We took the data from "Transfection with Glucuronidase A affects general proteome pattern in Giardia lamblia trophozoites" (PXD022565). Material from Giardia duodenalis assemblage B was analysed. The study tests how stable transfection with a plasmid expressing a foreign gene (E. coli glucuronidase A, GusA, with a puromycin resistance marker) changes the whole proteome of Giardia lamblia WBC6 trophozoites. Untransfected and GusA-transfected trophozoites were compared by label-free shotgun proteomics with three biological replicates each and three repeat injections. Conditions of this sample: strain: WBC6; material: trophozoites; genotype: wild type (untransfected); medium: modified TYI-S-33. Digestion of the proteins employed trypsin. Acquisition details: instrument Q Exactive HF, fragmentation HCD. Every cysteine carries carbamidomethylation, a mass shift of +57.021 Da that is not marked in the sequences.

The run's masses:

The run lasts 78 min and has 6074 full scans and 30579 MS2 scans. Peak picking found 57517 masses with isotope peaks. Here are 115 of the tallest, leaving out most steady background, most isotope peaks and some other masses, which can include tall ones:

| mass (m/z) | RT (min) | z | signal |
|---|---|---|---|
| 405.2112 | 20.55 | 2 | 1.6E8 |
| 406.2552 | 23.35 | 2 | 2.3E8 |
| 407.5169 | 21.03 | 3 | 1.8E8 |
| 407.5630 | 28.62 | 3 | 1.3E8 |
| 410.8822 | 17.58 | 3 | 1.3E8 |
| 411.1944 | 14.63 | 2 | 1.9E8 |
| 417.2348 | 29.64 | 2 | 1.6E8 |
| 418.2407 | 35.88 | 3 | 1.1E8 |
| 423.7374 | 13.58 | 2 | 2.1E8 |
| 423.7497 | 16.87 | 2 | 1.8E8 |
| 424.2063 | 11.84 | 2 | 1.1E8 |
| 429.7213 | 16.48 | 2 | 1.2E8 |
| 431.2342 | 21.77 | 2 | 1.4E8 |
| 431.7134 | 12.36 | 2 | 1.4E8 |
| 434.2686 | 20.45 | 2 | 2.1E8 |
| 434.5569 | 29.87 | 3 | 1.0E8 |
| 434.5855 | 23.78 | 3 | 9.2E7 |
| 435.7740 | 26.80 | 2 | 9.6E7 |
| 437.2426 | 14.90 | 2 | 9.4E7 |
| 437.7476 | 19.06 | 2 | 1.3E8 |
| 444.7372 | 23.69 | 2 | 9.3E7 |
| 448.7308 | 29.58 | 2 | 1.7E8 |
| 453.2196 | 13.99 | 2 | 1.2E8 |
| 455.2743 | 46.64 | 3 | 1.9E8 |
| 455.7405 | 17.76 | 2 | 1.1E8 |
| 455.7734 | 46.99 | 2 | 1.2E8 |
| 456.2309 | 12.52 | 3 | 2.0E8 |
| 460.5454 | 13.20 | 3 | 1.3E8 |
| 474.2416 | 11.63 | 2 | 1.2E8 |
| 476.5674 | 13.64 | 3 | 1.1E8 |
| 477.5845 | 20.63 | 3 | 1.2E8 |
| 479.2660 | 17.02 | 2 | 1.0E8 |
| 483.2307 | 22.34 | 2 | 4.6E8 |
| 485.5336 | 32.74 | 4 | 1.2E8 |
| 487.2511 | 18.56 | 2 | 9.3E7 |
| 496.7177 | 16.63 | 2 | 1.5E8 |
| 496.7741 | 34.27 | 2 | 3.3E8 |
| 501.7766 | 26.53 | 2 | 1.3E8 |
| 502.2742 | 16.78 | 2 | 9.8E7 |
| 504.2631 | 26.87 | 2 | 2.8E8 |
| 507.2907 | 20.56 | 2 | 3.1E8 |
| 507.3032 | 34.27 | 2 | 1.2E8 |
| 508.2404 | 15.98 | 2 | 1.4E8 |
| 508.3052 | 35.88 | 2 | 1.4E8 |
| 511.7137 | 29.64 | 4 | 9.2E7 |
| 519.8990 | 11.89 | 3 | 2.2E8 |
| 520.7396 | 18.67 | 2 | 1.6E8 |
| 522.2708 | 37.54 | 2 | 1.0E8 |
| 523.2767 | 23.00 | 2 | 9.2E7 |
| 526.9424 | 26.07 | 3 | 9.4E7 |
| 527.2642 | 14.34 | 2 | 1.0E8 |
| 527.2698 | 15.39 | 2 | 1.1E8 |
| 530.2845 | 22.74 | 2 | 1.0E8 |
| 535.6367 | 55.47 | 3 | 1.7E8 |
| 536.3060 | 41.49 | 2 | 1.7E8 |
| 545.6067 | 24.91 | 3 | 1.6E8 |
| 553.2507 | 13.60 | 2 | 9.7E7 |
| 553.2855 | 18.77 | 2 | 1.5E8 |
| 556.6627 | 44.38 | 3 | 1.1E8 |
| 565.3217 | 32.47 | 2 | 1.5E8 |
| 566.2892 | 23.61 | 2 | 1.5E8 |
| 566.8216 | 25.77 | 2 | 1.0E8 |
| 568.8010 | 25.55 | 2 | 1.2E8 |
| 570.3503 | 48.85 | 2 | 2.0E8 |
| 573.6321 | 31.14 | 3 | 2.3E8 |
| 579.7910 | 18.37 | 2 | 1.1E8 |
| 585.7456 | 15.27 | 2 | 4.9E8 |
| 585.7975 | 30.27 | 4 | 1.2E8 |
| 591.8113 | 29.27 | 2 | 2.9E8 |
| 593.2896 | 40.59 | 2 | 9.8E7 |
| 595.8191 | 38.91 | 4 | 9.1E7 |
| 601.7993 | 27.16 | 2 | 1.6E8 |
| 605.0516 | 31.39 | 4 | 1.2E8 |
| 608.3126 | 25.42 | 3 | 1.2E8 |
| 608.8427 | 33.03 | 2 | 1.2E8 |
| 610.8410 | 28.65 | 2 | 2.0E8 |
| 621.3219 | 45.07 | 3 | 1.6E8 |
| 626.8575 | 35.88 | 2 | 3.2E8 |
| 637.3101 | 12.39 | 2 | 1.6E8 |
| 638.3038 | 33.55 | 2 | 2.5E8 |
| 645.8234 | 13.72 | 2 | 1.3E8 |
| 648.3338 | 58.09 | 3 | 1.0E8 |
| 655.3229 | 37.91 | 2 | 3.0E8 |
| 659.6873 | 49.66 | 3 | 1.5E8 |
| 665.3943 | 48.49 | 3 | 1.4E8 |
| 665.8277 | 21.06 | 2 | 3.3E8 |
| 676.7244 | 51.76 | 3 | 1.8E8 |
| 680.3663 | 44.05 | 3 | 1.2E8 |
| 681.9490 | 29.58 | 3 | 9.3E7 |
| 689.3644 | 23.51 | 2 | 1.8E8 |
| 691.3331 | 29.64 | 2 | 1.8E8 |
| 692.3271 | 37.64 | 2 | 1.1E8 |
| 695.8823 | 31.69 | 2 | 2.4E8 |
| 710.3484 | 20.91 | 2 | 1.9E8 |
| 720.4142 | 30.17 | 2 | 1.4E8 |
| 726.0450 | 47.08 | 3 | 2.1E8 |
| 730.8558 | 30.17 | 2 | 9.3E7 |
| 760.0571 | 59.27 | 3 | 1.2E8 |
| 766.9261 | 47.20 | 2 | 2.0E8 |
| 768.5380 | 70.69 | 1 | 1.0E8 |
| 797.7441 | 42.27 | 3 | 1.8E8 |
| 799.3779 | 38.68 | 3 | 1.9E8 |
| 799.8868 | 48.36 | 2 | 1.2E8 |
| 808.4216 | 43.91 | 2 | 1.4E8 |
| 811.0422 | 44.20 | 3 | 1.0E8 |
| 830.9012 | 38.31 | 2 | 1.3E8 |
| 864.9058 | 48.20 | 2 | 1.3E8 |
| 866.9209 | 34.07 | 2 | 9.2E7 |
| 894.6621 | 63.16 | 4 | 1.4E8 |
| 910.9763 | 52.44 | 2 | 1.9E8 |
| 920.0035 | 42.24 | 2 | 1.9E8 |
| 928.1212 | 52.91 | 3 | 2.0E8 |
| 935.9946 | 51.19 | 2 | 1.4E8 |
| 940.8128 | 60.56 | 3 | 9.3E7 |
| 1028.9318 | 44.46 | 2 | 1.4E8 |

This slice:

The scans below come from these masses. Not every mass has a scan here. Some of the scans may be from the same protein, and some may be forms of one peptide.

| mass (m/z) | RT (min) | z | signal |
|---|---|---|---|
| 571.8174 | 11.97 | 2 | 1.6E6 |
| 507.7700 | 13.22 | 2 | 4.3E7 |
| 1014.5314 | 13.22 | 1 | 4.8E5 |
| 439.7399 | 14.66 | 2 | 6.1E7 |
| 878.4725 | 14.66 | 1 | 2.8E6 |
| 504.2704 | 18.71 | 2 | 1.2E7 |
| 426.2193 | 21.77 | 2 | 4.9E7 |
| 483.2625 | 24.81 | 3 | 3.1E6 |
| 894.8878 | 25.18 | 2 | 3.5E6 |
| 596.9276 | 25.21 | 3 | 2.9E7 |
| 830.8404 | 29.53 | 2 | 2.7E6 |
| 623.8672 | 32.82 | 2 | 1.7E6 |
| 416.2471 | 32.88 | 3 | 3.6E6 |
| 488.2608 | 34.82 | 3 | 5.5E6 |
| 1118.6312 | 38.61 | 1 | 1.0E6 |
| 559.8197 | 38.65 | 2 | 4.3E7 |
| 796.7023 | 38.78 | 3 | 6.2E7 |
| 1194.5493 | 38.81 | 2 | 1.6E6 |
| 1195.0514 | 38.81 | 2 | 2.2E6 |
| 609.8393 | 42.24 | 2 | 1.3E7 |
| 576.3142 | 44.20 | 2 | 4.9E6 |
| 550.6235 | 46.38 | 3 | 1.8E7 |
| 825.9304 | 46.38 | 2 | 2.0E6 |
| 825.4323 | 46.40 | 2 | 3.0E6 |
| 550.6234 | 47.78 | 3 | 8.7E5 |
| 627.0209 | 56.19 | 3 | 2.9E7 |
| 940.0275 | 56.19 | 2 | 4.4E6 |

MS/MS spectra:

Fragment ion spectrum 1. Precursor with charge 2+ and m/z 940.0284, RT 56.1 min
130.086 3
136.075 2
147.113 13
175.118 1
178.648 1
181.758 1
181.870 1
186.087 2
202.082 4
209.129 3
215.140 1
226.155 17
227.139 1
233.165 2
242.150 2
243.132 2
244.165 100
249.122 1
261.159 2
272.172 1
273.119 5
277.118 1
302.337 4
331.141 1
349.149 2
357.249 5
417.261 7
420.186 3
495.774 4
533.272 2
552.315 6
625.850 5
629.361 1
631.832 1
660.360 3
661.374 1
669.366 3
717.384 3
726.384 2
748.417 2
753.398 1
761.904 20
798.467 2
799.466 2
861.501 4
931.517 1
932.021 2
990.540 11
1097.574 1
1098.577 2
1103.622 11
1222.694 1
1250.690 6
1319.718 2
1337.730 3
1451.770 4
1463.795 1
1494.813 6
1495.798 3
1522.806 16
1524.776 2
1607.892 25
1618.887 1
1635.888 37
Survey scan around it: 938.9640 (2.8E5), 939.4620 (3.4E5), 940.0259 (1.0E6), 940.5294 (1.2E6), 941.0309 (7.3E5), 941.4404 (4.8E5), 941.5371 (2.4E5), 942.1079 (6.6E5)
Fragment assignments: 147.113 (y1 +K); 244.165 (y2 +P); 357.249 (y3 +I); 629.361 (y6 +SNA); 1618.887 (y14); 261.159 (b2 +LF); 417.261 (b3 +R); 748.417 (b6 +PFS); 861.501 (b7 +I); 990.540 (b8 +E); 495.774 (b8++); 1103.622 (b9 +L); 552.315 (b9++); 1250.690 (b10 +F); 625.850 (b10++); 1337.730 (b11 +S); 669.366 (b11++); 1451.770 (b12 +N); 726.384 (b12++); 1522.806 (b13 +A); 761.904 (b13++); 1635.888 (b14 +I); 130.086 (y1-NH3); 226.155 (y2-H2O); 227.139 (y2-NH3); 1319.718 (b11-H2O); 660.360 (b11-H2O++); 717.384 (b12-H2O++); 753.398 (b13-NH3++); 233.165 (a2); 1222.694 (a10); 1494.813 (a13); 1607.892 (a14); 931.517 (p-NH3++); 186.087 (int NA); 202.082 (int SN); 215.140 (int IE-CO); 243.132 (int IE); 273.119 (int SNA); 331.141 (int FSN-H2O); 349.149 (int FSN); 420.186 (int FSNA); 932.021 (p-NH3++ isotope)
Peptide candidates:
1. LFRPFSIELFSNAIPK | almost certain
From: pyruvate dehydrogenase (NADP(+)) (QR46_1528, A0A132NWP1)

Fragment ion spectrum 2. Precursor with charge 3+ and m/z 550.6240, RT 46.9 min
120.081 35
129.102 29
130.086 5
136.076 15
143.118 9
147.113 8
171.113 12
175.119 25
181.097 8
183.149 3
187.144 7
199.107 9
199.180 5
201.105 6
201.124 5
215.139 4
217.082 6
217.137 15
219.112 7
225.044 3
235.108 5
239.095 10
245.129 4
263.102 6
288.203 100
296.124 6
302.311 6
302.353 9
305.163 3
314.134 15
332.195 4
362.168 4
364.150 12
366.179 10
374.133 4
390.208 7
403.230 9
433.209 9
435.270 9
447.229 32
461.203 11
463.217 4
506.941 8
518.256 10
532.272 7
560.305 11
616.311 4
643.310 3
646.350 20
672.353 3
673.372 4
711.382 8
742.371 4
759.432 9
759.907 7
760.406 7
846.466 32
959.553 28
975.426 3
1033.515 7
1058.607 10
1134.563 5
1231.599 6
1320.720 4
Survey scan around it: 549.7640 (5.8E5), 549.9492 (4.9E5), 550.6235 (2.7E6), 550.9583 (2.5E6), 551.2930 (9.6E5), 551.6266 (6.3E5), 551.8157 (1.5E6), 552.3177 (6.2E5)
Fragment assignments: 175.119 (y1 +R); 288.203 (y2 +I); 403.230 (y3 +D); 518.256 (y4 +D); 646.350 (y5 +K); 759.432 (y6 +I); 846.466 (y7 +S); 959.553 (y8 +L); 1058.607 (y9 +V); 1320.720 (y11 +DF); 711.382 (y12++ +T); 759.907 (y13++ +P); 506.941 (y13+++); 201.105 (a2); 171.113 (int PT-CO); 181.097 (int PT-H2O); 199.107 (int PT); 201.124 (int LS); 217.082 (int TD); 235.108 (int DF-CO); 263.102 (int DF); 296.124 (int PTD-H2O); 314.134 (int PTD); 362.168 (int DFV); 364.150 (int TDF); 461.203 (int PTDF); 463.217 (int TDFV); 120.081 (immonium F); 760.406 (y13++ isotope)
Peptide candidates:
1. MPTDFVLSIKDDIR | almost certain
From: pyruvate dehydrogenase (NADP(+)) (QR46_1528, A0A132NWP1)

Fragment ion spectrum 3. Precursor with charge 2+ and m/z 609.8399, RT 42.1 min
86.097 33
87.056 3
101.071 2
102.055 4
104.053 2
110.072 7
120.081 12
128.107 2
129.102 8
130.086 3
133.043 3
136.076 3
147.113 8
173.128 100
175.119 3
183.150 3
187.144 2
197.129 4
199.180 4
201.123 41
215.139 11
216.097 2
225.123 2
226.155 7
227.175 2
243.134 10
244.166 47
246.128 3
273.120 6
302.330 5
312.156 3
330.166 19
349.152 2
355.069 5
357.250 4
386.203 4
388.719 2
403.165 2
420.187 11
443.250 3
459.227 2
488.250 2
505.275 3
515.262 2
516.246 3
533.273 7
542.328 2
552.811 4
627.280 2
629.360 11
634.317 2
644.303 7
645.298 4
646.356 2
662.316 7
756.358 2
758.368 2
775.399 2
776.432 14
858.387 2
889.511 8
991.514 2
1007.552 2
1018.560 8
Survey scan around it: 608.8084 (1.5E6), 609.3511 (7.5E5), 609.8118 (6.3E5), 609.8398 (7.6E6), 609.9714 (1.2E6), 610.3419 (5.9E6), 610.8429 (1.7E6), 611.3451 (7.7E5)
Compared with scan 1, the neutral mass is about 660.38 Da lighter. Shared peaks include scan 1's y1, y2, y3 and y6. Shifted by that mass: that scan's b7 to 201.123 (b2 here), b8 to 330.166 (b3 here), b9 to 443.250 (b4 here).
Fragment assignments: 147.113 (y1 +K); 244.166 (y2 +P); 357.250 (y3 +I); 542.328 (y5 +NA); 629.360 (y6 +S); 776.432 (y7 +F); 388.719 (y7++); 889.511 (y8 +L); 1018.560 (y9 +E); 201.123 (b2 +SI); 330.166 (b3 +E); 443.250 (b4 +L); 129.102 (y1-H2O); 130.086 (y1-NH3); 226.155 (y2-H2O); 312.156 (b3-H2O); 173.128 (a2); 215.139 (int IE-CO); 225.123 (int IE-H2O); 243.134 (int IE); 273.120 (int SNA); 349.152 (int FSN); 386.203 (int SNAI); 420.187 (int FSNA); 86.097 (immonium L/I); 87.056 (immonium N); 102.055 (immonium E); 120.081 (immonium F)
Peptide candidates:
1. SIELFSNAIPK | almost certain
From: pyruvate dehydrogenase (NADP(+)) (QR46_1528, A0A132NWP1)

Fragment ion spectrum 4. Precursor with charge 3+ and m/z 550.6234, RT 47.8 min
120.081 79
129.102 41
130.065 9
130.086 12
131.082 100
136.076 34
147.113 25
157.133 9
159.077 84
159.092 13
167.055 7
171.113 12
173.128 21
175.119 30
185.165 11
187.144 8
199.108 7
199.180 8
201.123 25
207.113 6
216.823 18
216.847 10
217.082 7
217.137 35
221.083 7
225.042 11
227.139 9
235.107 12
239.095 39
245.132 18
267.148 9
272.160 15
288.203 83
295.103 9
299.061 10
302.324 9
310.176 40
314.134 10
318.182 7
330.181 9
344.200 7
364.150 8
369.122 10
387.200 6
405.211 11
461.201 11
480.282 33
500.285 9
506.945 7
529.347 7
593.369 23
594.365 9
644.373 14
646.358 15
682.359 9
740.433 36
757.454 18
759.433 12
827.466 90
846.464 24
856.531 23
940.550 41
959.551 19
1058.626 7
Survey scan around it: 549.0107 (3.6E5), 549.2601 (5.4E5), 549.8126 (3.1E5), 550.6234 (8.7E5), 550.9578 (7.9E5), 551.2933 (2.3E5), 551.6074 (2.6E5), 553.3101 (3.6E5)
The same precursor as scan 2. Shared peaks include scan 2's y1, y2, y5, y6, y7, y8, y9 and y13+++.
Fragment assignments: 175.119 (y1 +R); 288.203 (y2 +I); 646.358 (y5 +KDD); 759.433 (y6 +I); 846.464 (y7 +S); 959.551 (y8 +L); 480.282 (y8++); 1058.626 (y9 +V); 506.945 (y13+++); 314.134 (int PTD); 364.150 (int TDF); 461.201 (int PTDF); 120.081 (immonium F)
Peptide candidates:
1. MPTDFVLSIKDDIR | almost certain
From: pyruvate dehydrogenase (NADP(+)) (QR46_1528, A0A132NWP1)
Probably co-isolated: SALSFLGLYK, charge 2, m/z 549.81; its peaks: 147.113 (y1); 159.077 (b2); 272.160 (b3); 310.176 (y2); 593.369 (y5); 740.433 (y6); 827.466 (y7); 940.550 (y8)

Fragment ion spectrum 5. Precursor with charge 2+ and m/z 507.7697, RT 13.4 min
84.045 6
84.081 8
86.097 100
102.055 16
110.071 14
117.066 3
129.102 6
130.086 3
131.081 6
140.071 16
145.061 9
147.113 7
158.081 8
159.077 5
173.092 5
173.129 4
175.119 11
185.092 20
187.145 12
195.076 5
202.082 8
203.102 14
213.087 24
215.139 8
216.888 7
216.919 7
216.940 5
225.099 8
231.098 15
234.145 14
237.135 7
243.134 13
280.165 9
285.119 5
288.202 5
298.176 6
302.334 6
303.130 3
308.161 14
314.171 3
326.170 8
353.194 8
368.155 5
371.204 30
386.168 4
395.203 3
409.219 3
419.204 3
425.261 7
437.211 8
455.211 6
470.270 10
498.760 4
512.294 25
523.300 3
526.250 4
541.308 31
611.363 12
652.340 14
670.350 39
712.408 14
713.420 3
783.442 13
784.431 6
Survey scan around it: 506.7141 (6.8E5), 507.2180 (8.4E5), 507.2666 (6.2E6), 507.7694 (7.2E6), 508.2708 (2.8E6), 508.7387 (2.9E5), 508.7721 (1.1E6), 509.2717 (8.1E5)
Fragment assignments: 175.119 (y1 +R); 288.202 (y2 +L); 425.261 (y3 +H); 512.294 (y4 +S); 611.363 (y5 +V); 712.408 (y6 +T); 145.061 (b2 +SG); 202.082 (b3 +G); 303.130 (b4 +T); 285.119 (b4-H2O); 386.168 (b5-H2O); 117.066 (a2); 498.760 (p-H2O++); 86.097 (immonium L/I); 110.071 (immonium H)
Peptide candidates:
1. SGGTTVSHLR | almost certain
From: pyruvate dehydrogenase (NADP(+)) (QR46_1528, A0A132NWP1)
Probably co-isolated: ETIEAVHSK, charge 2, m/z 507.27; its peaks: 147.113 (y1); 231.098 (b2); 234.145 (y2); 371.204 (y3); 470.270 (y4); 541.308 (y5); 670.350 (y6)

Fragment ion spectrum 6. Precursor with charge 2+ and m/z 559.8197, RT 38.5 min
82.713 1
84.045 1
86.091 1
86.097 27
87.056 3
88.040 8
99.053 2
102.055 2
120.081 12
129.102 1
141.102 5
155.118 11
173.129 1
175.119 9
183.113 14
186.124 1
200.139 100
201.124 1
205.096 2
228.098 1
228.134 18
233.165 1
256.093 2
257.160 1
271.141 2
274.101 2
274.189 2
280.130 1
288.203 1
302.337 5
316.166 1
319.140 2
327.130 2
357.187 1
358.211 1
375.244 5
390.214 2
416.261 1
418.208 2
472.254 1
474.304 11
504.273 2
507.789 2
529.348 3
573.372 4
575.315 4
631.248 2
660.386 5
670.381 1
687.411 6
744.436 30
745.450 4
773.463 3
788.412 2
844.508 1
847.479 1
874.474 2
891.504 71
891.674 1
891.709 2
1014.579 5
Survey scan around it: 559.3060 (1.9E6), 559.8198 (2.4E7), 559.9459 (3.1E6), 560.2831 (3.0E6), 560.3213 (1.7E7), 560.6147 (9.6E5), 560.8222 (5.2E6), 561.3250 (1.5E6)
Fragment assignments: 175.119 (y1 +R); 274.189 (y2 +V); 474.304 (y4 +VT); 573.372 (y5 +V); 687.411 (y6 +N); 744.436 (y7 +G); 891.504 (y8 +F); 228.134 (b2 +NI); 257.160 (y2-NH3); 358.211 (y3-NH3); 874.474 (y8-NH3); 87.056 (a1); 200.139 (a2); 173.129 (int VT-CO); 183.113 (int VT-H2O); 201.124 (int VT); 205.096 (int FG); 271.141 (int GNV); 319.140 (int FGN); 418.208 (int FGNV); 86.097 (immonium L/I); 120.081 (immonium F)
Peptide candidates:
1. NIFGNVVTVR | almost certain
From: pyruvate dehydrogenase (NADP(+)) (QR46_1528, A0A132NWP1)

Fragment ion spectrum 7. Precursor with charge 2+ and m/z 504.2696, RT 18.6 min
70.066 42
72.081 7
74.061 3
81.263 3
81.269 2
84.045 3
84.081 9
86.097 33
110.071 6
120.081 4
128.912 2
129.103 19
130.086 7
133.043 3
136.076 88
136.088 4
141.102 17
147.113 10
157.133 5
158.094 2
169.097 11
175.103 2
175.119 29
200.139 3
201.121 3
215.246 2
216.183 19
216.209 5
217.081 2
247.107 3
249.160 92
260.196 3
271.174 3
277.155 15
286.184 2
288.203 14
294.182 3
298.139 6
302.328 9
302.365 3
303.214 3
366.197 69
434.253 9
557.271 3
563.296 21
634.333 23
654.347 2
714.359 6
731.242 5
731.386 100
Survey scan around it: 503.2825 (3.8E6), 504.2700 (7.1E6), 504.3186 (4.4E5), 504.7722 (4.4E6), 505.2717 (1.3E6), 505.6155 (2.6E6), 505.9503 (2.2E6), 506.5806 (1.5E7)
Fragment assignments: 175.119 (y1 +R); 303.214 (y2 +K); 434.253 (y3 +M); 563.296 (y4 +E); 634.333 (y5 +A); 731.386 (y6 +P); 366.197 (y6++); 277.155 (b2 +YL); 158.094 (y1-NH3); 286.184 (y2-NH3); 714.359 (y6-NH3); 249.160 (a2); 141.102 (int PA-CO); 169.097 (int PA); 298.139 (int PAE); 557.271 (int PAEMK); 70.066 (immonium P); 84.045 (immonium E-H2O); 84.081 (immonium K-NH3); 86.097 (immonium L/I); 136.076 (immonium Y)
Peptide candidates:
1. YLPAEMKR | almost certain
From: pyruvate dehydrogenase (NADP(+)) (QR46_1528, A0A132NWP1)

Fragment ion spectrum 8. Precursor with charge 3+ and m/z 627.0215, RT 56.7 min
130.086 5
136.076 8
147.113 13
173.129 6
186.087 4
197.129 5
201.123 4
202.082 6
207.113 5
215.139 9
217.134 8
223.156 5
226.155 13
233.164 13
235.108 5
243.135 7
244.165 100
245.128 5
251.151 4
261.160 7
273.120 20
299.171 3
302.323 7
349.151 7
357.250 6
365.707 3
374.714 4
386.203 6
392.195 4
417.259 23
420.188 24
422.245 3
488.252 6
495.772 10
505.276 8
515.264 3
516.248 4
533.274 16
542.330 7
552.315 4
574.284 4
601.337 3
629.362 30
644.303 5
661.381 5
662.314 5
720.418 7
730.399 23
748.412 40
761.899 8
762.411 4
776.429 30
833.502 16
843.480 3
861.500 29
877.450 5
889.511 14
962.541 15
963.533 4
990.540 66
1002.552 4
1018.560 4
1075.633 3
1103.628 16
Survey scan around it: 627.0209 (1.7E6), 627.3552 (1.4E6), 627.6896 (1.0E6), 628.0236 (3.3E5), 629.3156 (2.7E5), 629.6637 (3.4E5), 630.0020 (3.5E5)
The same neutral mass as scan 1, in a different charge state. The peaks in common include that scan's b8++, b9, b9++, b13++, y1, y2, y3 and y6.
Fragment assignments: 147.113 (y1 +K); 244.165 (y2 +P); 357.250 (y3 +I); 542.330 (y5 +NA); 629.362 (y6 +S); 776.429 (y7 +F); 889.511 (y8 +L); 1018.560 (y9 +E); 261.160 (b2 +LF); 417.259 (b3 +R); 661.381 (b5 +PF); 748.412 (b6 +S); 374.714 (b6++); 861.500 (b7 +I); 990.540 (b8 +E); 495.772 (b8++); 1103.628 (b9 +L); 552.315 (b9++); 761.899 (b13++); 130.086 (y1-NH3); 226.155 (y2-H2O); 601.337 (y11-NH3++); 730.399 (b6-H2O); 365.707 (b6-H2O++); 843.480 (b7-H2O); 422.245 (b7-H2O++); 233.164 (a2); 720.418 (a6); 833.502 (a7); 962.541 (a8); 1075.633 (a9); 173.129 (int SI-CO); 186.087 (int NA); 201.123 (int SI); 202.082 (int SN); 207.113 (int FS-CO); 215.139 (int IE-CO); 217.134 (int PF-CO); 235.108 (int FS); 243.135 (int IE); 245.128 (int PF); 273.120 (int SNA); 299.171 (int NAI); 349.151 (int FSN); 386.203 (int SNAI); 420.188 (int FSNA); 574.284 (int PFSIE)
Peptide candidates:
1. LFRPFSIELFSNAIPK | almost certain
From: pyruvate dehydrogenase (NADP(+)) (QR46_1528, A0A132NWP1)

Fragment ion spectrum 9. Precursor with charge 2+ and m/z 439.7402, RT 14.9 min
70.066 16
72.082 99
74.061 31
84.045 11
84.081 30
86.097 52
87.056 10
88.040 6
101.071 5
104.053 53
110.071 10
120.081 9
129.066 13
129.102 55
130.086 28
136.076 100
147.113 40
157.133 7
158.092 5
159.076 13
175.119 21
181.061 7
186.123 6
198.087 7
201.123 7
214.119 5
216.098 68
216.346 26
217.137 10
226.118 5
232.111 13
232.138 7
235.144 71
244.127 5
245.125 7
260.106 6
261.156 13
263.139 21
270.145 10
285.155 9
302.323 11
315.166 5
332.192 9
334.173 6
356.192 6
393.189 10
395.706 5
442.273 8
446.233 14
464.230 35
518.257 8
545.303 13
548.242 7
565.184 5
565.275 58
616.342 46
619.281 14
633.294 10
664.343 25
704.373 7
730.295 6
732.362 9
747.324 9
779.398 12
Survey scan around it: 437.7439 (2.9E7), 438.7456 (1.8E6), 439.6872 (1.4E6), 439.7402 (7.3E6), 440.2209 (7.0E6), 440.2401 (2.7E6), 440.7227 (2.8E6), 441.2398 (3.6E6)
Fragment assignments: 147.113 (y1 +K); 261.156 (y2 +N); 332.192 (y3 +A); 446.233 (y4 +N); 545.303 (y5 +V); 616.342 (y6 +A); 779.398 (y7 +Y); 263.139 (b2 +VY); 334.173 (b3 +A); 732.362 (b7); 129.102 (y1-H2O); 130.086 (y1-NH3); 244.127 (y2-NH3); 315.166 (y3-NH3); 245.125 (b2-H2O); 235.144 (a2); 704.373 (a7); 285.155 (int AVN); 356.192 (int AVNA); 72.082 (immonium V); 84.081 (immonium K-NH3); 87.056 (immonium N); 136.076 (immonium Y)
Peptide candidates:
1. VYAVNANK | almost certain
From: pyruvate dehydrogenase (NADP(+)) (QR46_1528, A0A132NWP1)
Probably co-isolated: TNVTAMSR, charge 2, m/z 440.22; its peaks: 175.119 (y1); 216.098 (b2); 393.189 (y3); 464.230 (y4); 565.275 (y5); 664.343 (y6)

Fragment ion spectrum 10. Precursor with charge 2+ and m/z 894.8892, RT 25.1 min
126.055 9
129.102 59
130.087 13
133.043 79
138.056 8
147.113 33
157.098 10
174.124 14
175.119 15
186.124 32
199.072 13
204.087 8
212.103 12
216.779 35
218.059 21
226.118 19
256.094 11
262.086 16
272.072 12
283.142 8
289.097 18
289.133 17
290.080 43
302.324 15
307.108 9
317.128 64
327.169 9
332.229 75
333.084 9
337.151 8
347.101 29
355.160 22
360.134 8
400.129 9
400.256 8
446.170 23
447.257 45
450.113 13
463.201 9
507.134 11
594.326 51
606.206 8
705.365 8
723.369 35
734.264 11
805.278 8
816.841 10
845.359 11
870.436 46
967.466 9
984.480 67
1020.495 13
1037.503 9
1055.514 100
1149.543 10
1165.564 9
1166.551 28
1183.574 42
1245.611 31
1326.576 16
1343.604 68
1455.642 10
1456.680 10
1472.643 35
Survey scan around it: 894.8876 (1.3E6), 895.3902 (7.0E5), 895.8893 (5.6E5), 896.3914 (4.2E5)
Fragment assignments: 147.113 (y1 +K); 332.229 (y3 +GK); 447.257 (y4 +D); 594.326 (y5 +F); 723.369 (y6 +E); 870.436 (y7 +F); 984.480 (y8 +N); 1055.514 (y9 +A); 1183.574 (y10 +Q); 1343.604 (y11 +C); 1472.643 (y12 +E); 816.841 (y13++ +C); 845.359 (y14++ +G); 157.098 (b2 +VG); 317.128 (b3 +C); 446.170 (b4 +E); 606.206 (b5 +C); 734.264 (b6 +Q); 130.087 (y1-NH3); 1037.503 (y9-H2O); 1165.564 (y10-H2O); 1166.551 (y10-NH3); 1326.576 (y11-NH3); 129.102 (a2); 289.133 (a3); 186.124 (int GK); 218.059 (int GC); 262.086 (int CE-CO); 272.072 (int CE-H2O); 289.097 (int CQ); 290.080 (int CE); 347.101 (int GCE); 360.134 (int CQA); 450.113 (int CEC); 507.134 (int GCEC); 133.043 (immonium C(cam))
Peptide candidates:
1. VGCECQANFEFDGKK | almost certain
From: pyruvate dehydrogenase (NADP(+)) (QR46_1528, A0A132NWP1)

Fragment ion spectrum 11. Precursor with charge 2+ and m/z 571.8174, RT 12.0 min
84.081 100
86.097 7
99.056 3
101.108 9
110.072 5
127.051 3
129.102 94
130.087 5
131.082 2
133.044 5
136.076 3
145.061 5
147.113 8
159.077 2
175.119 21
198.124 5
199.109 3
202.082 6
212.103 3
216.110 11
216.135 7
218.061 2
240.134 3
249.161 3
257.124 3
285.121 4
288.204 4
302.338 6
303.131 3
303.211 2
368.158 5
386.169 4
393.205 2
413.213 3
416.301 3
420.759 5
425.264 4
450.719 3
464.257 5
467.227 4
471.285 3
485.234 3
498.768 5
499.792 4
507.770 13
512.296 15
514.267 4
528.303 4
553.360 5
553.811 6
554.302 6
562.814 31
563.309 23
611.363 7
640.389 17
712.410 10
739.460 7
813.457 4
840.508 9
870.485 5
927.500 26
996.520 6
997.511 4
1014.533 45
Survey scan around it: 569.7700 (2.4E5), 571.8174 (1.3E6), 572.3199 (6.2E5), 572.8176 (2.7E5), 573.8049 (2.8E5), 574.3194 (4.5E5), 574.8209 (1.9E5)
Against scan 5, the neutral mass is about 128.10 Da heavier. Recurring here: that scan's y1, y2, y3, y4, y5 and y6.
Fragment assignments: 175.119 (y1 +R); 288.204 (y2 +L); 425.264 (y3 +H); 512.296 (y4 +S); 611.363 (y5 +V); 712.410 (y6 +T); 813.457 (y7 +T); 870.485 (y8 +G); 927.500 (y9 +G); 464.257 (y9++); 1014.533 (y10 +S); 507.770 (y10++); 216.135 (b2 +KS); 996.520 (y10-H2O); 997.511 (y10-NH3); 498.768 (y10-H2O++); 198.124 (b2-H2O); 199.109 (b2-NH3); 413.213 (b5-H2O); 514.267 (b6-H2O); 101.108 (a1); 562.814 (p-H2O++); 563.309 (p-NH3++); 127.051 (int SG-H2O); 131.082 (int GT-CO); 145.061 (int SG); 159.077 (int GT); 202.082 (int SGG); 303.131 (int SGGT); 84.081 (immonium K-NH3); 86.097 (immonium L/I); 110.072 (immonium H)
Peptide candidates:
1. KSGGTTVSHLR | almost certain
From: pyruvate dehydrogenase (NADP(+)) (QR46_1528, A0A132NWP1)

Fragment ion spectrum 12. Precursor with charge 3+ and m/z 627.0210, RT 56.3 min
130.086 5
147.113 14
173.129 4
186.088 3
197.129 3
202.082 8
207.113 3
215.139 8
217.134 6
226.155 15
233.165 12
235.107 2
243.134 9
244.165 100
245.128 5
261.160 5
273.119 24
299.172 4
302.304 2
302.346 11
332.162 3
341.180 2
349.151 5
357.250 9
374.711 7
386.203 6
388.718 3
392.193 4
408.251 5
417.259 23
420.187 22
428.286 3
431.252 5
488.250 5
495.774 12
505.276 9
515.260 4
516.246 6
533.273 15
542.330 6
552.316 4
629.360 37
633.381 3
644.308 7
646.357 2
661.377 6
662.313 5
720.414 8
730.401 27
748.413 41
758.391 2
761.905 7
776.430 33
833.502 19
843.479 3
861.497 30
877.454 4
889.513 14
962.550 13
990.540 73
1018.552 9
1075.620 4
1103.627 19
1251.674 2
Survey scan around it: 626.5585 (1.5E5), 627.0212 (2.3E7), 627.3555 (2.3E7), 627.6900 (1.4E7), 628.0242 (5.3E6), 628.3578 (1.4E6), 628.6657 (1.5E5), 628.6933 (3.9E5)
Same neutral mass as scan 1, at another charge and at about the same time. The peaks in common include scan 1's b8++, b9, b9++, b13++, y1, y2, y3 and y6.
Fragment assignments: 147.113 (y1 +K); 244.165 (y2 +P); 357.250 (y3 +I); 428.286 (y4 +A); 542.330 (y5 +N); 629.360 (y6 +S); 776.430 (y7 +F); 388.718 (y7++); 889.513 (y8 +L); 1018.552 (y9 +E); 261.160 (b2 +LF); 417.259 (b3 +R); 661.377 (b5 +PF); 748.413 (b6 +S); 374.711 (b6++); 861.497 (b7 +I); 431.252 (b7++); 990.540 (b8 +E); 495.774 (b8++); 1103.627 (b9 +L); 552.316 (b9++); 761.905 (b13++); 130.086 (y1-NH3); 226.155 (y2-H2O); 730.401 (b6-H2O); 843.479 (b7-H2O); 233.165 (a2); 720.414 (a6); 833.502 (a7); 962.550 (a8); 186.088 (int NA); 202.082 (int SN); 207.113 (int FS-CO); 215.139 (int IE-CO); 217.134 (int PF-CO); 235.107 (int FS); 243.134 (int IE); 245.128 (int PF); 273.119 (int SNA); 299.172 (int NAI); 332.162 (int PFS); 349.151 (int FSN); 386.203 (int SNAI); 420.187 (int FSNA)
Peptide candidates:
1. LFRPFSIELFSNAIPK | almost certain
From: pyruvate dehydrogenase (NADP(+)) (QR46_1528, A0A132NWP1)

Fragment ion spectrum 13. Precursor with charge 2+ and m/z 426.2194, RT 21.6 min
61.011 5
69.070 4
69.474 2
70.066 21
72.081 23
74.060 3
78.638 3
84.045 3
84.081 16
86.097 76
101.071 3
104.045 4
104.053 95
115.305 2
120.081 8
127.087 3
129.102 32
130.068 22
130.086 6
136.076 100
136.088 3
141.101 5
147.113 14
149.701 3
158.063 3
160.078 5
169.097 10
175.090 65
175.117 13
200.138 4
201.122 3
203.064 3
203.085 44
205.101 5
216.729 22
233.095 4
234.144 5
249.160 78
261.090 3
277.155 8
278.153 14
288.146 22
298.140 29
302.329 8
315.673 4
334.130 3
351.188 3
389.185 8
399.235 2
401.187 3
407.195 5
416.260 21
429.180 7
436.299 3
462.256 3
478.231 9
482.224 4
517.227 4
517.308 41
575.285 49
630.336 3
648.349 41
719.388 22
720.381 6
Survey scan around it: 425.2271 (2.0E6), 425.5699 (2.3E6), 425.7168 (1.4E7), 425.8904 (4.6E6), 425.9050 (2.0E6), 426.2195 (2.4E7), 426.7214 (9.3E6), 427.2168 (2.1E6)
Against scan 7, the neutral mass is about 156.10 Da lighter. Shared peaks include that scan's b2. Shifted by that mass: that scan's y2 to 147.113 (y1 here), y3 to 278.153 (y2 here), y4 to 407.195 (y3 here), y5 to 478.231 (y4 here), y6 to 575.285 (y5 here).
Fragment assignments: 147.113 (y1 +K); 278.153 (y2 +M); 407.195 (y3 +E); 478.231 (y4 +A); 575.285 (y5 +P); 288.146 (y5++); 277.155 (b2 +YL); 129.102 (y1-H2O); 130.086 (y1-NH3); 389.185 (y3-H2O); 249.160 (a2); 141.101 (int PA-CO); 169.097 (int PA); 233.095 (int EM-CO); 261.090 (int EM); 298.140 (int PAE); 429.180 (int PAEM); 70.066 (immonium P); 84.045 (immonium E-H2O); 84.081 (immonium K-NH3); 86.097 (immonium L/I); 104.053 (immonium M); 136.076 (immonium Y)
Peptide candidates:
1. YLPAEMK | almost certain
From: pyruvate dehydrogenase (NADP(+)) (QR46_1528, A0A132NWP1)
Probably co-isolated: MAMTGAIR, charge 2, m/z 425.72; its peaks: 175.117 (y1); 203.085 (b2); 416.260 (y4); 517.308 (y5); 648.349 (y6); 719.388 (y7)

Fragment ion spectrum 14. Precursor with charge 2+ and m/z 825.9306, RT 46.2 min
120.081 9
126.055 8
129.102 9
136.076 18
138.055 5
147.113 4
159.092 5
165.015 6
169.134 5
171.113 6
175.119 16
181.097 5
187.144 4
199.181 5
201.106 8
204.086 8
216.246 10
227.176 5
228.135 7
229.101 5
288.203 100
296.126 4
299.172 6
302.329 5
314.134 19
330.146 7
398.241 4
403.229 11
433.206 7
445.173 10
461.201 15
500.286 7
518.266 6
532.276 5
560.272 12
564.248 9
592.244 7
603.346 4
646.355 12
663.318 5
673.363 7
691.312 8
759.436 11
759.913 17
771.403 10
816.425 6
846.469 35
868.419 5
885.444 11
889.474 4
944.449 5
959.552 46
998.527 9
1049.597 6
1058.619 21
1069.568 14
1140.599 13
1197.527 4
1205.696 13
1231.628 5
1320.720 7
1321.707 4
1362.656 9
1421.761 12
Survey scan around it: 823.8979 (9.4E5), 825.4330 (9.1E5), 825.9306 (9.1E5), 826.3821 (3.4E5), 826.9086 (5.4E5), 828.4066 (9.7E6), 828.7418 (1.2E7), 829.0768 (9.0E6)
Fragment assignments: 175.119 (y1 +R); 288.203 (y2 +I); 403.229 (y3 +D); 646.355 (y5 +KD); 759.436 (y6 +I); 846.469 (y7 +S); 959.552 (y8 +L); 1058.619 (y9 +V); 1205.696 (y10 +F); 603.346 (y10++); 1320.720 (y11 +D); 1421.761 (y12 +T); 759.913 (y13++ +P); 229.101 (b2 +MP); 330.146 (b3 +T); 445.173 (b4 +D); 592.244 (b5 +F); 691.312 (b6 +V); 1362.656 (b12); 201.106 (a2); 564.248 (a5); 663.318 (a6); 816.425 (p-H2O++); 296.126 (int PTD-H2O); 314.134 (int PTD); 461.201 (int PTDF); 560.272 (int PTDFV); 120.081 (immonium F)
Peptide candidates:
1. MPTDFVLSIKDDIR with an M+1 precursor | almost certain
From: pyruvate dehydrogenase (NADP(+)) (QR46_1528, A0A132NWP1)

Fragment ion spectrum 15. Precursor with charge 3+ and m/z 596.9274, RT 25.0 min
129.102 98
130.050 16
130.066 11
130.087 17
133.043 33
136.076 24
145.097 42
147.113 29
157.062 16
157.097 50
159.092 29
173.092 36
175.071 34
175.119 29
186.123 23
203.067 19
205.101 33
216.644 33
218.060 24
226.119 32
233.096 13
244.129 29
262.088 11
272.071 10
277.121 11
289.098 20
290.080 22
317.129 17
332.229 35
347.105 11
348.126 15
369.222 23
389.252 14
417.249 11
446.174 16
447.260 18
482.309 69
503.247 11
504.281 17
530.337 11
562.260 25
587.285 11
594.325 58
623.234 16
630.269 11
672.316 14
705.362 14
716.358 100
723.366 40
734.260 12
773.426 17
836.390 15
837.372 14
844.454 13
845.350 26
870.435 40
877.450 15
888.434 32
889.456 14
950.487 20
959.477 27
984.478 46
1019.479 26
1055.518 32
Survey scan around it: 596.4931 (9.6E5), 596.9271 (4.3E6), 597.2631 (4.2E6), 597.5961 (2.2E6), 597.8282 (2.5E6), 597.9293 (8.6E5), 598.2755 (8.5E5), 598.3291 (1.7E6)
Same neutral mass as scan 10, at another charge and at about the same time. The peaks in common include scan 10's y3, y4, y5, y6, y7, y8, y9 and y14++.
Fragment assignments: 147.113 (y1 +K); 332.229 (y3 +GK); 447.260 (y4 +D); 594.325 (y5 +F); 723.366 (y6 +E); 870.435 (y7 +F); 984.478 (y8 +N); 1055.518 (y9 +A); 845.350 (y14++); 157.097 (b2 +VG); 317.129 (b3 +C); 446.174 (b4 +E); 734.260 (b6 +CQ); 130.087 (y1-NH3); 705.362 (y6-H2O); 129.102 (a2); 347.105 (int GCE); 133.043 (immonium C(cam))
Peptide candidates:
1. VGCECQANFEFDGKK | almost certain
From: pyruvate dehydrogenase (NADP(+)) (QR46_1528, A0A132NWP1)

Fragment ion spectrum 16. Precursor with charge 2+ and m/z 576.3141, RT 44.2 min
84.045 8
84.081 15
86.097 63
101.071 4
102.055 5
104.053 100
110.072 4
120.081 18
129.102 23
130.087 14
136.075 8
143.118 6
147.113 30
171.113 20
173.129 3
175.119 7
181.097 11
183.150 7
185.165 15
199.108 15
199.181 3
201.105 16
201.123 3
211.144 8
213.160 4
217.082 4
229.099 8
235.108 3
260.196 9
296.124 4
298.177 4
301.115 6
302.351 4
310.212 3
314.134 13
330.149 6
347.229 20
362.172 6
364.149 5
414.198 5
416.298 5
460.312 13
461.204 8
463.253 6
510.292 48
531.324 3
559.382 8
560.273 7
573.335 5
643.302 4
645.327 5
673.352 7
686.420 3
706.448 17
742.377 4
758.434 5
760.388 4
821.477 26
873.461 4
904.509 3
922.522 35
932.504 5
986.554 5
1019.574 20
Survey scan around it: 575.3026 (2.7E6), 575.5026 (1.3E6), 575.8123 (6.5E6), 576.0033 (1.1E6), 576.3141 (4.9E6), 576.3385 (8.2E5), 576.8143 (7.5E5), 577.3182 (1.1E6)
Fragment assignments: 147.113 (y1 +K); 260.196 (y2 +I); 347.229 (y3 +S); 460.312 (y4 +L); 559.382 (y5 +V); 706.448 (y6 +F); 821.477 (y7 +D); 922.522 (y8 +T); 1019.574 (y9 +P); 510.292 (y9++); 229.099 (b2 +MP); 330.149 (b3 +T); 129.102 (y1-H2O); 130.087 (y1-NH3); 904.509 (y8-H2O); 201.105 (a2); 171.113 (int PT-CO); 173.129 (int LS-CO); 181.097 (int PT-H2O); 185.165 (int VL-CO); 199.108 (int PT); 201.123 (int LS); 213.160 (int VL); 217.082 (int TD); 296.124 (int PTD-H2O); 314.134 (int PTD); 362.172 (int DFV); 364.149 (int TDF); 461.204 (int PTDF); 560.273 (int PTDFV); 673.352 (int PTDFVL); 84.081 (immonium K-NH3); 86.097 (immonium L/I); 104.053 (immonium M); 120.081 (immonium F)
Peptide candidates:
1. MPTDFVLSIK with an M+1 precursor | almost certain
From: pyruvate dehydrogenase (NADP(+)) (QR46_1528, A0A132NWP1)

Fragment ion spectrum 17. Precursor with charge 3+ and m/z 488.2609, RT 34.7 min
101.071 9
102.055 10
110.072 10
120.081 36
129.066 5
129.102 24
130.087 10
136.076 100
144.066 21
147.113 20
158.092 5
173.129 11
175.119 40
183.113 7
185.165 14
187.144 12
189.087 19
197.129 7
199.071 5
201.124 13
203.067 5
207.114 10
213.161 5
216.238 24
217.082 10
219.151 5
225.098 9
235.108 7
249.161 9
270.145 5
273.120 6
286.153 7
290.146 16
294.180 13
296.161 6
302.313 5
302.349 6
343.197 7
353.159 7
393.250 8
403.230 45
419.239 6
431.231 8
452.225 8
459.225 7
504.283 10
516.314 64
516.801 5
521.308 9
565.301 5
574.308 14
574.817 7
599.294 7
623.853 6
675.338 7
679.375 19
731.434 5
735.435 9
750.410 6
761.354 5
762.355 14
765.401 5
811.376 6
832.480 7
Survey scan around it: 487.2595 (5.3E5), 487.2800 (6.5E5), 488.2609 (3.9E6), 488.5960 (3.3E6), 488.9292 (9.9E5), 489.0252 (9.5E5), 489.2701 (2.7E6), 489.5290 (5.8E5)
Fragment assignments: 147.113 (y1 +K); 294.180 (y2 +F); 393.250 (y3 +V); 197.129 (y3++); 521.308 (y4 +Q); 735.435 (y6 +TI); 452.225 (b4); 599.294 (b5 +F); 129.102 (y1-H2O); 130.087 (y1-NH3); 504.283 (y4-NH3); 811.376 (b7-H2O); 101.071 (immonium Q); 102.055 (immonium E); 110.072 (immonium H); 120.081 (immonium F)
Peptide candidates:
1. VSHQFETIQVFK | almost certain
From: pyruvate dehydrogenase (NADP(+)) (QR46_1528, A0A132NWP1)

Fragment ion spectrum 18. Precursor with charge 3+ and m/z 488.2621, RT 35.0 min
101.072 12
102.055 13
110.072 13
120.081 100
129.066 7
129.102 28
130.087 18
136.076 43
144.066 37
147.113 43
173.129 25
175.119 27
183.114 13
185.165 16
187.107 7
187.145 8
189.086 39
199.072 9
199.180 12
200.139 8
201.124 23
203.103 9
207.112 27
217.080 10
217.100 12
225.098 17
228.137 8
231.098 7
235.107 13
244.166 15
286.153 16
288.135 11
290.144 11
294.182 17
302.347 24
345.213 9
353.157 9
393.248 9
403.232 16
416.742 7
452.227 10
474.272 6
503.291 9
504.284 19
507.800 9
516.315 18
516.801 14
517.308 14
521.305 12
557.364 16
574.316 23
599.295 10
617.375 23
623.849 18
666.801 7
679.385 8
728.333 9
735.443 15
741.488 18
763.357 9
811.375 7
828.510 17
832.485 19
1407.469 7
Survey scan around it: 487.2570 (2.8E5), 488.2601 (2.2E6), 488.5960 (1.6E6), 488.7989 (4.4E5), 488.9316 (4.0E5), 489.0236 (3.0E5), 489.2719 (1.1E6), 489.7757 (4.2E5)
Same precursor as scan 17 and at about the same time. Shared peaks include scan 17's b4, b5, y1, y2, y3, y4 and y6.
Fragment assignments: 147.113 (y1 +K); 294.182 (y2 +F); 393.248 (y3 +V); 521.305 (y4 +Q); 735.443 (y6 +TI); 187.107 (b2 +VS); 452.227 (b4 +HQ); 599.295 (b5 +F); 728.333 (b6 +E); 129.102 (y1-H2O); 130.087 (y1-NH3); 504.284 (y4-NH3); 617.375 (y5-NH3); 811.375 (b7-H2O); 353.157 (int SHQ); 101.072 (immonium Q); 102.055 (immonium E); 110.072 (immonium H); 120.081 (immonium F)
Peptide candidates:
1. VSHQFETIQVFK | almost certain
From: pyruvate dehydrogenase (NADP(+)) (QR46_1528, A0A132NWP1)

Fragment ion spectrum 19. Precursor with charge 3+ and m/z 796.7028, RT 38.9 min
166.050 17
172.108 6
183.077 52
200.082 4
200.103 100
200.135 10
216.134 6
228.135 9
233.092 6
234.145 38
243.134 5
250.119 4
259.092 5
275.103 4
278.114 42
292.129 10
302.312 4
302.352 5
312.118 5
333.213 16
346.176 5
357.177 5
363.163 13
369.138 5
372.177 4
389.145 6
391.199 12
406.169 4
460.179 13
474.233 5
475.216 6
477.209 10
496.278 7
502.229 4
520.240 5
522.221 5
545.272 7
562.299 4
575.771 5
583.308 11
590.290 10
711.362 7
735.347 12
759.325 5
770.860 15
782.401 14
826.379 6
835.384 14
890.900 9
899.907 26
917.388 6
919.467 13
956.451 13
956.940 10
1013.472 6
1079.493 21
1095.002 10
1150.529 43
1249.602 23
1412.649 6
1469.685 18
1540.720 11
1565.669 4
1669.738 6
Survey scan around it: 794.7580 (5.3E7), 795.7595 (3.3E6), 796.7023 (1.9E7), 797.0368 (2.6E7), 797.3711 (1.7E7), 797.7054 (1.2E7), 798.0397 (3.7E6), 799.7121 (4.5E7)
Fragment assignments: 234.145 (y2 +SK); 333.213 (y3 +V); 496.278 (y4 +Y); 583.308 (y5 +S); 711.362 (y6 +Q); 782.401 (y7 +A); 919.467 (y8 +H); 1079.493 (y9 +C); 1150.529 (y10 +A); 575.771 (y10++); 1249.602 (y11 +V); 1412.649 (y12 +Y); 1469.685 (y13 +G); 735.347 (y13++); 1540.720 (y14 +A); 770.860 (y14++); 835.384 (y15++ +E); 899.907 (y16++ +E); 956.451 (y17++ +I); 1013.472 (y18++ +N); 1095.002 (y19++ +Y); 200.103 (b2 +AQ); 363.163 (b3 +Y); 477.209 (b4 +N); 590.290 (b5 +I); 216.134 (y2-H2O); 826.379 (y15-H2O++); 890.900 (y16-H2O++); 183.077 (b2-NH3); 460.179 (b4-NH3); 172.108 (a2); 562.299 (a5); 228.135 (int NI); 243.134 (int IE); 250.119 (int YN-CO); 259.092 (int EE); 278.114 (int YN); 292.129 (int QY); 357.177 (int NIE); 372.177 (int IEE); 391.199 (int YNI); 406.169 (int QYN); 520.240 (int YNIE)
Peptide candidates:
1. AQYNIEEAGYVACHAQSYVSK | almost certain
From: pyruvate dehydrogenase (NADP(+)) (QR46_1528, A0A132NWP1)

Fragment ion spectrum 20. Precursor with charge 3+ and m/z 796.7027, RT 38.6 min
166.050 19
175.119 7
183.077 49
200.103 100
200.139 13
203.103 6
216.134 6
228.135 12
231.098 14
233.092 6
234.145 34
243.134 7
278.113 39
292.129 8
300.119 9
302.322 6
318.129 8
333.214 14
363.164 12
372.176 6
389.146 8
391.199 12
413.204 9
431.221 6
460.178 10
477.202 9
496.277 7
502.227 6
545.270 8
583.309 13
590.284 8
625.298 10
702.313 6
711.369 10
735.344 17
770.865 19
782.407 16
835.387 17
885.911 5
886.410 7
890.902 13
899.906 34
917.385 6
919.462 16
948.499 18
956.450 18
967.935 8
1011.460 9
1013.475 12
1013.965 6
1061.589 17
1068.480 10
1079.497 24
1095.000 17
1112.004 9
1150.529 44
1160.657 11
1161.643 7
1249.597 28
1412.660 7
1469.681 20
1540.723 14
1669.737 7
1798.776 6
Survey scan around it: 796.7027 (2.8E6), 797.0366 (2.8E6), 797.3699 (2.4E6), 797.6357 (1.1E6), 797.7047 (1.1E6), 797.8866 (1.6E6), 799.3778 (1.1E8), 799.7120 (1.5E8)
The same precursor as scan 19 and at about the same time. The peaks in common include that scan's y13++, y14, y14++, y15++, y16++, y17++, y18++ and y19++.
Fragment assignments: 234.145 (y2 +SK); 333.214 (y3 +V); 496.277 (y4 +Y); 583.309 (y5 +S); 711.369 (y6 +Q); 782.407 (y7 +A); 919.462 (y8 +H); 1079.497 (y9 +C); 1150.529 (y10 +A); 1249.597 (y11 +V); 625.298 (y11++); 1412.660 (y12 +Y); 1469.681 (y13 +G); 735.344 (y13++); 1540.723 (y14 +A); 770.865 (y14++); 835.387 (y15++ +E); 899.906 (y16++ +E); 956.450 (y17++ +I); 1013.475 (y18++ +N); 1095.000 (y19++ +Y); 200.103 (b2 +AQ); 363.164 (b3 +Y); 477.202 (b4 +N); 216.134 (y2-H2O); 890.902 (y16-H2O++); 183.077 (b2-NH3); 460.178 (b4-NH3); 702.313 (b6-NH3); 200.139 (int NI-CO); 228.135 (int NI); 243.134 (int IE); 278.113 (int YN); 292.129 (int QY); 372.176 (int IEE); 391.199 (int YNI)
Peptide candidates:
1. AQYNIEEAGYVACHAQSYVSK | almost certain
From: pyruvate dehydrogenase (NADP(+)) (QR46_1528, A0A132NWP1)
Probably co-isolated: TESLVLTQELTQTK, charge 2, m/z 795.93; its peaks: 231.098 (b2); 318.129 (b3); 948.499 (y8); 1061.589 (y9); 1160.657 (y10)

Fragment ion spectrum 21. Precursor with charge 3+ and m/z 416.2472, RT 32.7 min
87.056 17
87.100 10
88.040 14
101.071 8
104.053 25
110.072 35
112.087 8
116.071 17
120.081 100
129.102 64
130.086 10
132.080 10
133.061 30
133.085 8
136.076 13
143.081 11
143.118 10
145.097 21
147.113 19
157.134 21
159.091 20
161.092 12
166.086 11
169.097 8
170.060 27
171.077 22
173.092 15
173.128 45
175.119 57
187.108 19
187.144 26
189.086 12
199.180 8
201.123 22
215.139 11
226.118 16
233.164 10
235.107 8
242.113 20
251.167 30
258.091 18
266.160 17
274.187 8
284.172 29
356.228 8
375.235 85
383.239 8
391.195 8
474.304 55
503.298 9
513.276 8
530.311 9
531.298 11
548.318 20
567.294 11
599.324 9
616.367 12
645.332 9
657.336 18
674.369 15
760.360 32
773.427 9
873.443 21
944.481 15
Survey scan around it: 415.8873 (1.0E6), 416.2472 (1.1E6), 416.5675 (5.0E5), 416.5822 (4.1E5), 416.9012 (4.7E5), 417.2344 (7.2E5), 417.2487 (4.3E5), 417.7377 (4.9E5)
Relative to scan 6, this peptide measures about 128.09 Da heavier. Recurring here: scan 6's y1, y2 and y4. Shifted by that mass: that scan's b2 to 356.228 (b3 here).
Fragment assignments: 175.119 (y1 +R); 274.187 (y2 +V); 375.235 (y3 +T); 474.304 (y4 +V); 356.228 (b3 +KNI); 503.298 (b4 +F); 773.427 (b7 +GNV); 226.118 (b2-NH3); 657.336 (b6-NH3); 87.056 (immonium N); 112.087 (immonium R-NH3); 120.081 (immonium F)
Peptide candidates:
1. KNIFGNVVTVR | almost certain
From: pyruvate dehydrogenase (NADP(+)) (QR46_1528, A0A132NWP1)
Probably co-isolated: ISTAIDDFVHK, charge 3, m/z 415.89; its peaks: 147.113 (y1); 201.123 (b2); 284.172 (y2); 383.239 (y3); 530.311 (y4); 645.332 (y5); 760.360 (y6); 873.443 (y7); 944.481 (y8)

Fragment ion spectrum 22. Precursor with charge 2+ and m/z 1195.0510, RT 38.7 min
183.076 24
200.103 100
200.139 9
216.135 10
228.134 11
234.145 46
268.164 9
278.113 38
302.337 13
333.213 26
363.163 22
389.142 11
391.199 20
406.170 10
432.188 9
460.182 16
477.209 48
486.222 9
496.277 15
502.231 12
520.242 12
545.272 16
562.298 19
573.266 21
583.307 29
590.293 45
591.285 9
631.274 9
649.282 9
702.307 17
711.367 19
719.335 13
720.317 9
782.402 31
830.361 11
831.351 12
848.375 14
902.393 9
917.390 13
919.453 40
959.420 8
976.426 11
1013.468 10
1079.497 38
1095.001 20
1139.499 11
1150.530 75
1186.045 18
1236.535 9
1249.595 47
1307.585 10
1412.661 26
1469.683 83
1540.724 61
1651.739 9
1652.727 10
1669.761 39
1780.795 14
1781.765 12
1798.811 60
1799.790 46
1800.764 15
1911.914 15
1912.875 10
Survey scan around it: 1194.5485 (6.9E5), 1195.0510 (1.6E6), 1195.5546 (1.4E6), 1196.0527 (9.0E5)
Fragment assignments: 234.145 (y2 +SK); 333.213 (y3 +V); 496.277 (y4 +Y); 583.307 (y5 +S); 711.367 (y6 +Q); 782.402 (y7 +A); 1079.497 (y9 +CH); 1150.530 (y10 +A); 1249.595 (y11 +V); 1412.661 (y12 +Y); 1469.683 (y13 +G); 1540.724 (y14 +A); 1669.761 (y15 +E); 1798.811 (y16 +E); 1013.468 (y18++ +NI); 1095.001 (y19++ +Y); 200.103 (b2 +AQ); 363.163 (b3 +Y); 477.209 (b4 +N); 590.293 (b5 +I); 719.335 (b6 +E); 848.375 (b7 +E); 1139.499 (b10 +AGY); 216.135 (y2-H2O); 1651.739 (y15-H2O); 1652.727 (y15-NH3); 1780.795 (y16-H2O); 1781.765 (y16-NH3); 183.076 (b2-NH3); 460.182 (b4-NH3); 573.266 (b5-NH3); 702.307 (b6-NH3); 830.361 (b7-H2O); 831.351 (b7-NH3); 902.393 (b8-NH3); 562.298 (a5); 1186.045 (p-NH3++); 200.139 (int NI-CO); 228.134 (int NI); 278.113 (int YN); 391.199 (int YNI); 406.170 (int QYN); 486.222 (int NIEE); 520.242 (int YNIE)
Peptide candidates:
1. AQYNIEEAGYVACHAQSYVSK with an M+1 precursor | almost certain
From: pyruvate dehydrogenase (NADP(+)) (QR46_1528, A0A132NWP1)

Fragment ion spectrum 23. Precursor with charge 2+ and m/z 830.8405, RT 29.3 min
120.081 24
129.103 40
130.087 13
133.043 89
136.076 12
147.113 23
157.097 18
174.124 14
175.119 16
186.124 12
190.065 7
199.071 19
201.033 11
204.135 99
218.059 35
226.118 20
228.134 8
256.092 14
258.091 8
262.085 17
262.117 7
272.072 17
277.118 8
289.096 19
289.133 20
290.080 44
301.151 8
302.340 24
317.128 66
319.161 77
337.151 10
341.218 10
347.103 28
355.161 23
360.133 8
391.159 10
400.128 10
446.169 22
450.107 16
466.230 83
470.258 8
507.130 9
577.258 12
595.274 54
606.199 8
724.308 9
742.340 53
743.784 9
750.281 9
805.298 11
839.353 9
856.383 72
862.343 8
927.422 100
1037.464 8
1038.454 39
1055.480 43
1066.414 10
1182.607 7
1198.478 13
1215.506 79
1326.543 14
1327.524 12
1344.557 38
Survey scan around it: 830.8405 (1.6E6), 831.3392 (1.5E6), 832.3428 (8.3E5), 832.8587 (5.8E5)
Against scan 15, this peptide measures about 128.09 Da lighter. The peaks in common include scan 15's b2, b3, b4 and y1. Shifted by that mass: scan 15's y3 to 204.135 (y2 here), y4 to 319.161 (y3 here), y5 to 466.230 (y4 here), y6 to 595.274 (y5 here), y7 to 742.340 (y6 here).
Fragment assignments: 147.113 (y1 +K); 204.135 (y2 +G); 319.161 (y3 +D); 466.230 (y4 +F); 595.274 (y5 +E); 742.340 (y6 +F); 856.383 (y7 +N); 927.422 (y8 +A); 1055.480 (y9 +Q); 1215.506 (y10 +C); 1344.557 (y11 +E); 157.097 (b2 +VG); 317.128 (b3 +C); 446.169 (b4 +E); 606.199 (b5 +C); 805.298 (b7 +QA); 1066.414 (b9 +NF); 130.087 (y1-NH3); 186.124 (y2-H2O); 301.151 (y3-H2O); 577.258 (y5-H2O); 839.353 (y7-NH3); 1037.464 (y9-H2O); 1038.454 (y9-NH3); 1198.478 (y10-NH3); 1326.543 (y11-H2O); 1327.524 (y11-NH3); 743.784 (y12-H2O++); 129.103 (a2); 289.133 (a3); 190.065 (int GC-CO); 218.059 (int GC); 262.085 (int CE-CO); 262.117 (int NF); 272.072 (int CE-H2O); 277.118 (int FE); 289.096 (int CQ); 290.080 (int CE); 347.103 (int GCE); 360.133 (int CQA); 391.159 (int NFE); 507.130 (int GCEC); 120.081 (immonium F); 133.043 (immonium C(cam))
Peptide candidates:
1. VGCECQANFEFDGK | almost certain
From: pyruvate dehydrogenase (NADP(+)) (QR46_1528, A0A132NWP1)

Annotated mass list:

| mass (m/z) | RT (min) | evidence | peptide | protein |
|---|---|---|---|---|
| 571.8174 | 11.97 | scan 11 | KSGGTTVSHLR | pyruvate dehydrogenase (NADP(+)) (A0A132NWP1) |
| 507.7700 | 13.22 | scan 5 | SGGTTVSHLR | pyruvate dehydrogenase (NADP(+)) (A0A132NWP1) |
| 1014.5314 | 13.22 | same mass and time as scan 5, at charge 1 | SGGTTVSHLR | pyruvate dehydrogenase (NADP(+)) (A0A132NWP1) |
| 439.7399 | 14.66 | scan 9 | VYAVNANK | pyruvate dehydrogenase (NADP(+)) (A0A132NWP1) |
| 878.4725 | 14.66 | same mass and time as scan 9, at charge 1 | VYAVNANK | pyruvate dehydrogenase (NADP(+)) (A0A132NWP1) |
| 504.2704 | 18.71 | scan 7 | YLPAEMKR | pyruvate dehydrogenase (NADP(+)) (A0A132NWP1) |
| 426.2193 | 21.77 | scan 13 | YLPAEMK | pyruvate dehydrogenase (NADP(+)) (A0A132NWP1) |
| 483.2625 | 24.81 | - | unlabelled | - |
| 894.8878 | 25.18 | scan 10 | VGCECQANFEFDGKK | pyruvate dehydrogenase (NADP(+)) (A0A132NWP1) |
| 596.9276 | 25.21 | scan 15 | VGCECQANFEFDGKK | pyruvate dehydrogenase (NADP(+)) (A0A132NWP1) |
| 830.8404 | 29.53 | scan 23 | VGCECQANFEFDGK | pyruvate dehydrogenase (NADP(+)) (A0A132NWP1) |
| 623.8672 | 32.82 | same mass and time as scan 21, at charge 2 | KNIFGNVVTVR | pyruvate dehydrogenase (NADP(+)) (A0A132NWP1) |
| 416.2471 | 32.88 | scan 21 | KNIFGNVVTVR | pyruvate dehydrogenase (NADP(+)) (A0A132NWP1) |
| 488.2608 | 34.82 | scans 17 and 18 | VSHQFETIQVFK | pyruvate dehydrogenase (NADP(+)) (A0A132NWP1) |
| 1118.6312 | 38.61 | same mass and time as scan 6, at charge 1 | NIFGNVVTVR | pyruvate dehydrogenase (NADP(+)) (A0A132NWP1) |
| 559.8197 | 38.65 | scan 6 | NIFGNVVTVR | pyruvate dehydrogenase (NADP(+)) (A0A132NWP1) |
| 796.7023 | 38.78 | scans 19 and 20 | AQYNIEEAGYVACHAQSYVSK | pyruvate dehydrogenase (NADP(+)) (A0A132NWP1) |
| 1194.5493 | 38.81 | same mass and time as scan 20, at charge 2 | AQYNIEEAGYVACHAQSYVSK | pyruvate dehydrogenase (NADP(+)) (A0A132NWP1) |
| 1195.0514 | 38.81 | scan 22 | AQYNIEEAGYVACHAQSYVSK with an M+1 precursor | pyruvate dehydrogenase (NADP(+)) (A0A132NWP1) |
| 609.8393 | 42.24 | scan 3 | SIELFSNAIPK | pyruvate dehydrogenase (NADP(+)) (A0A132NWP1) |
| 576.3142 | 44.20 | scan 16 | MPTDFVLSIK with an M+1 precursor | pyruvate dehydrogenase (NADP(+)) (A0A132NWP1) |
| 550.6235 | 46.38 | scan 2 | MPTDFVLSIKDDIR | pyruvate dehydrogenase (NADP(+)) (A0A132NWP1) |
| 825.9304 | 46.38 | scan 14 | MPTDFVLSIKDDIR with an M+1 precursor | pyruvate dehydrogenase (NADP(+)) (A0A132NWP1) |
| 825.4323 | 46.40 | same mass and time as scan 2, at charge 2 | MPTDFVLSIKDDIR | pyruvate dehydrogenase (NADP(+)) (A0A132NWP1) |
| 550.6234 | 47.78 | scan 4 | MPTDFVLSIKDDIR | pyruvate dehydrogenase (NADP(+)) (A0A132NWP1) |
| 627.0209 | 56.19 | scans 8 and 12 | LFRPFSIELFSNAIPK | pyruvate dehydrogenase (NADP(+)) (A0A132NWP1) |
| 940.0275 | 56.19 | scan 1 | LFRPFSIELFSNAIPK | pyruvate dehydrogenase (NADP(+)) (A0A132NWP1) |

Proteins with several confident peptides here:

- Scans 1, 2, 3, 4, 5, 6, 7, 8, 9, 10, 11, 12, 13, 14, 15, 16, 17, 18, 19, 20, 21, 22 and 23: 15 peptides of pyruvate dehydrogenase (NADP(+)) (QR46_1528, A0A132NWP1). These scans cover residues 54-64, 181-192, 312-327, 406-419, 468-492, 500-520, 548-555 and 564-571 of its 1253 residues.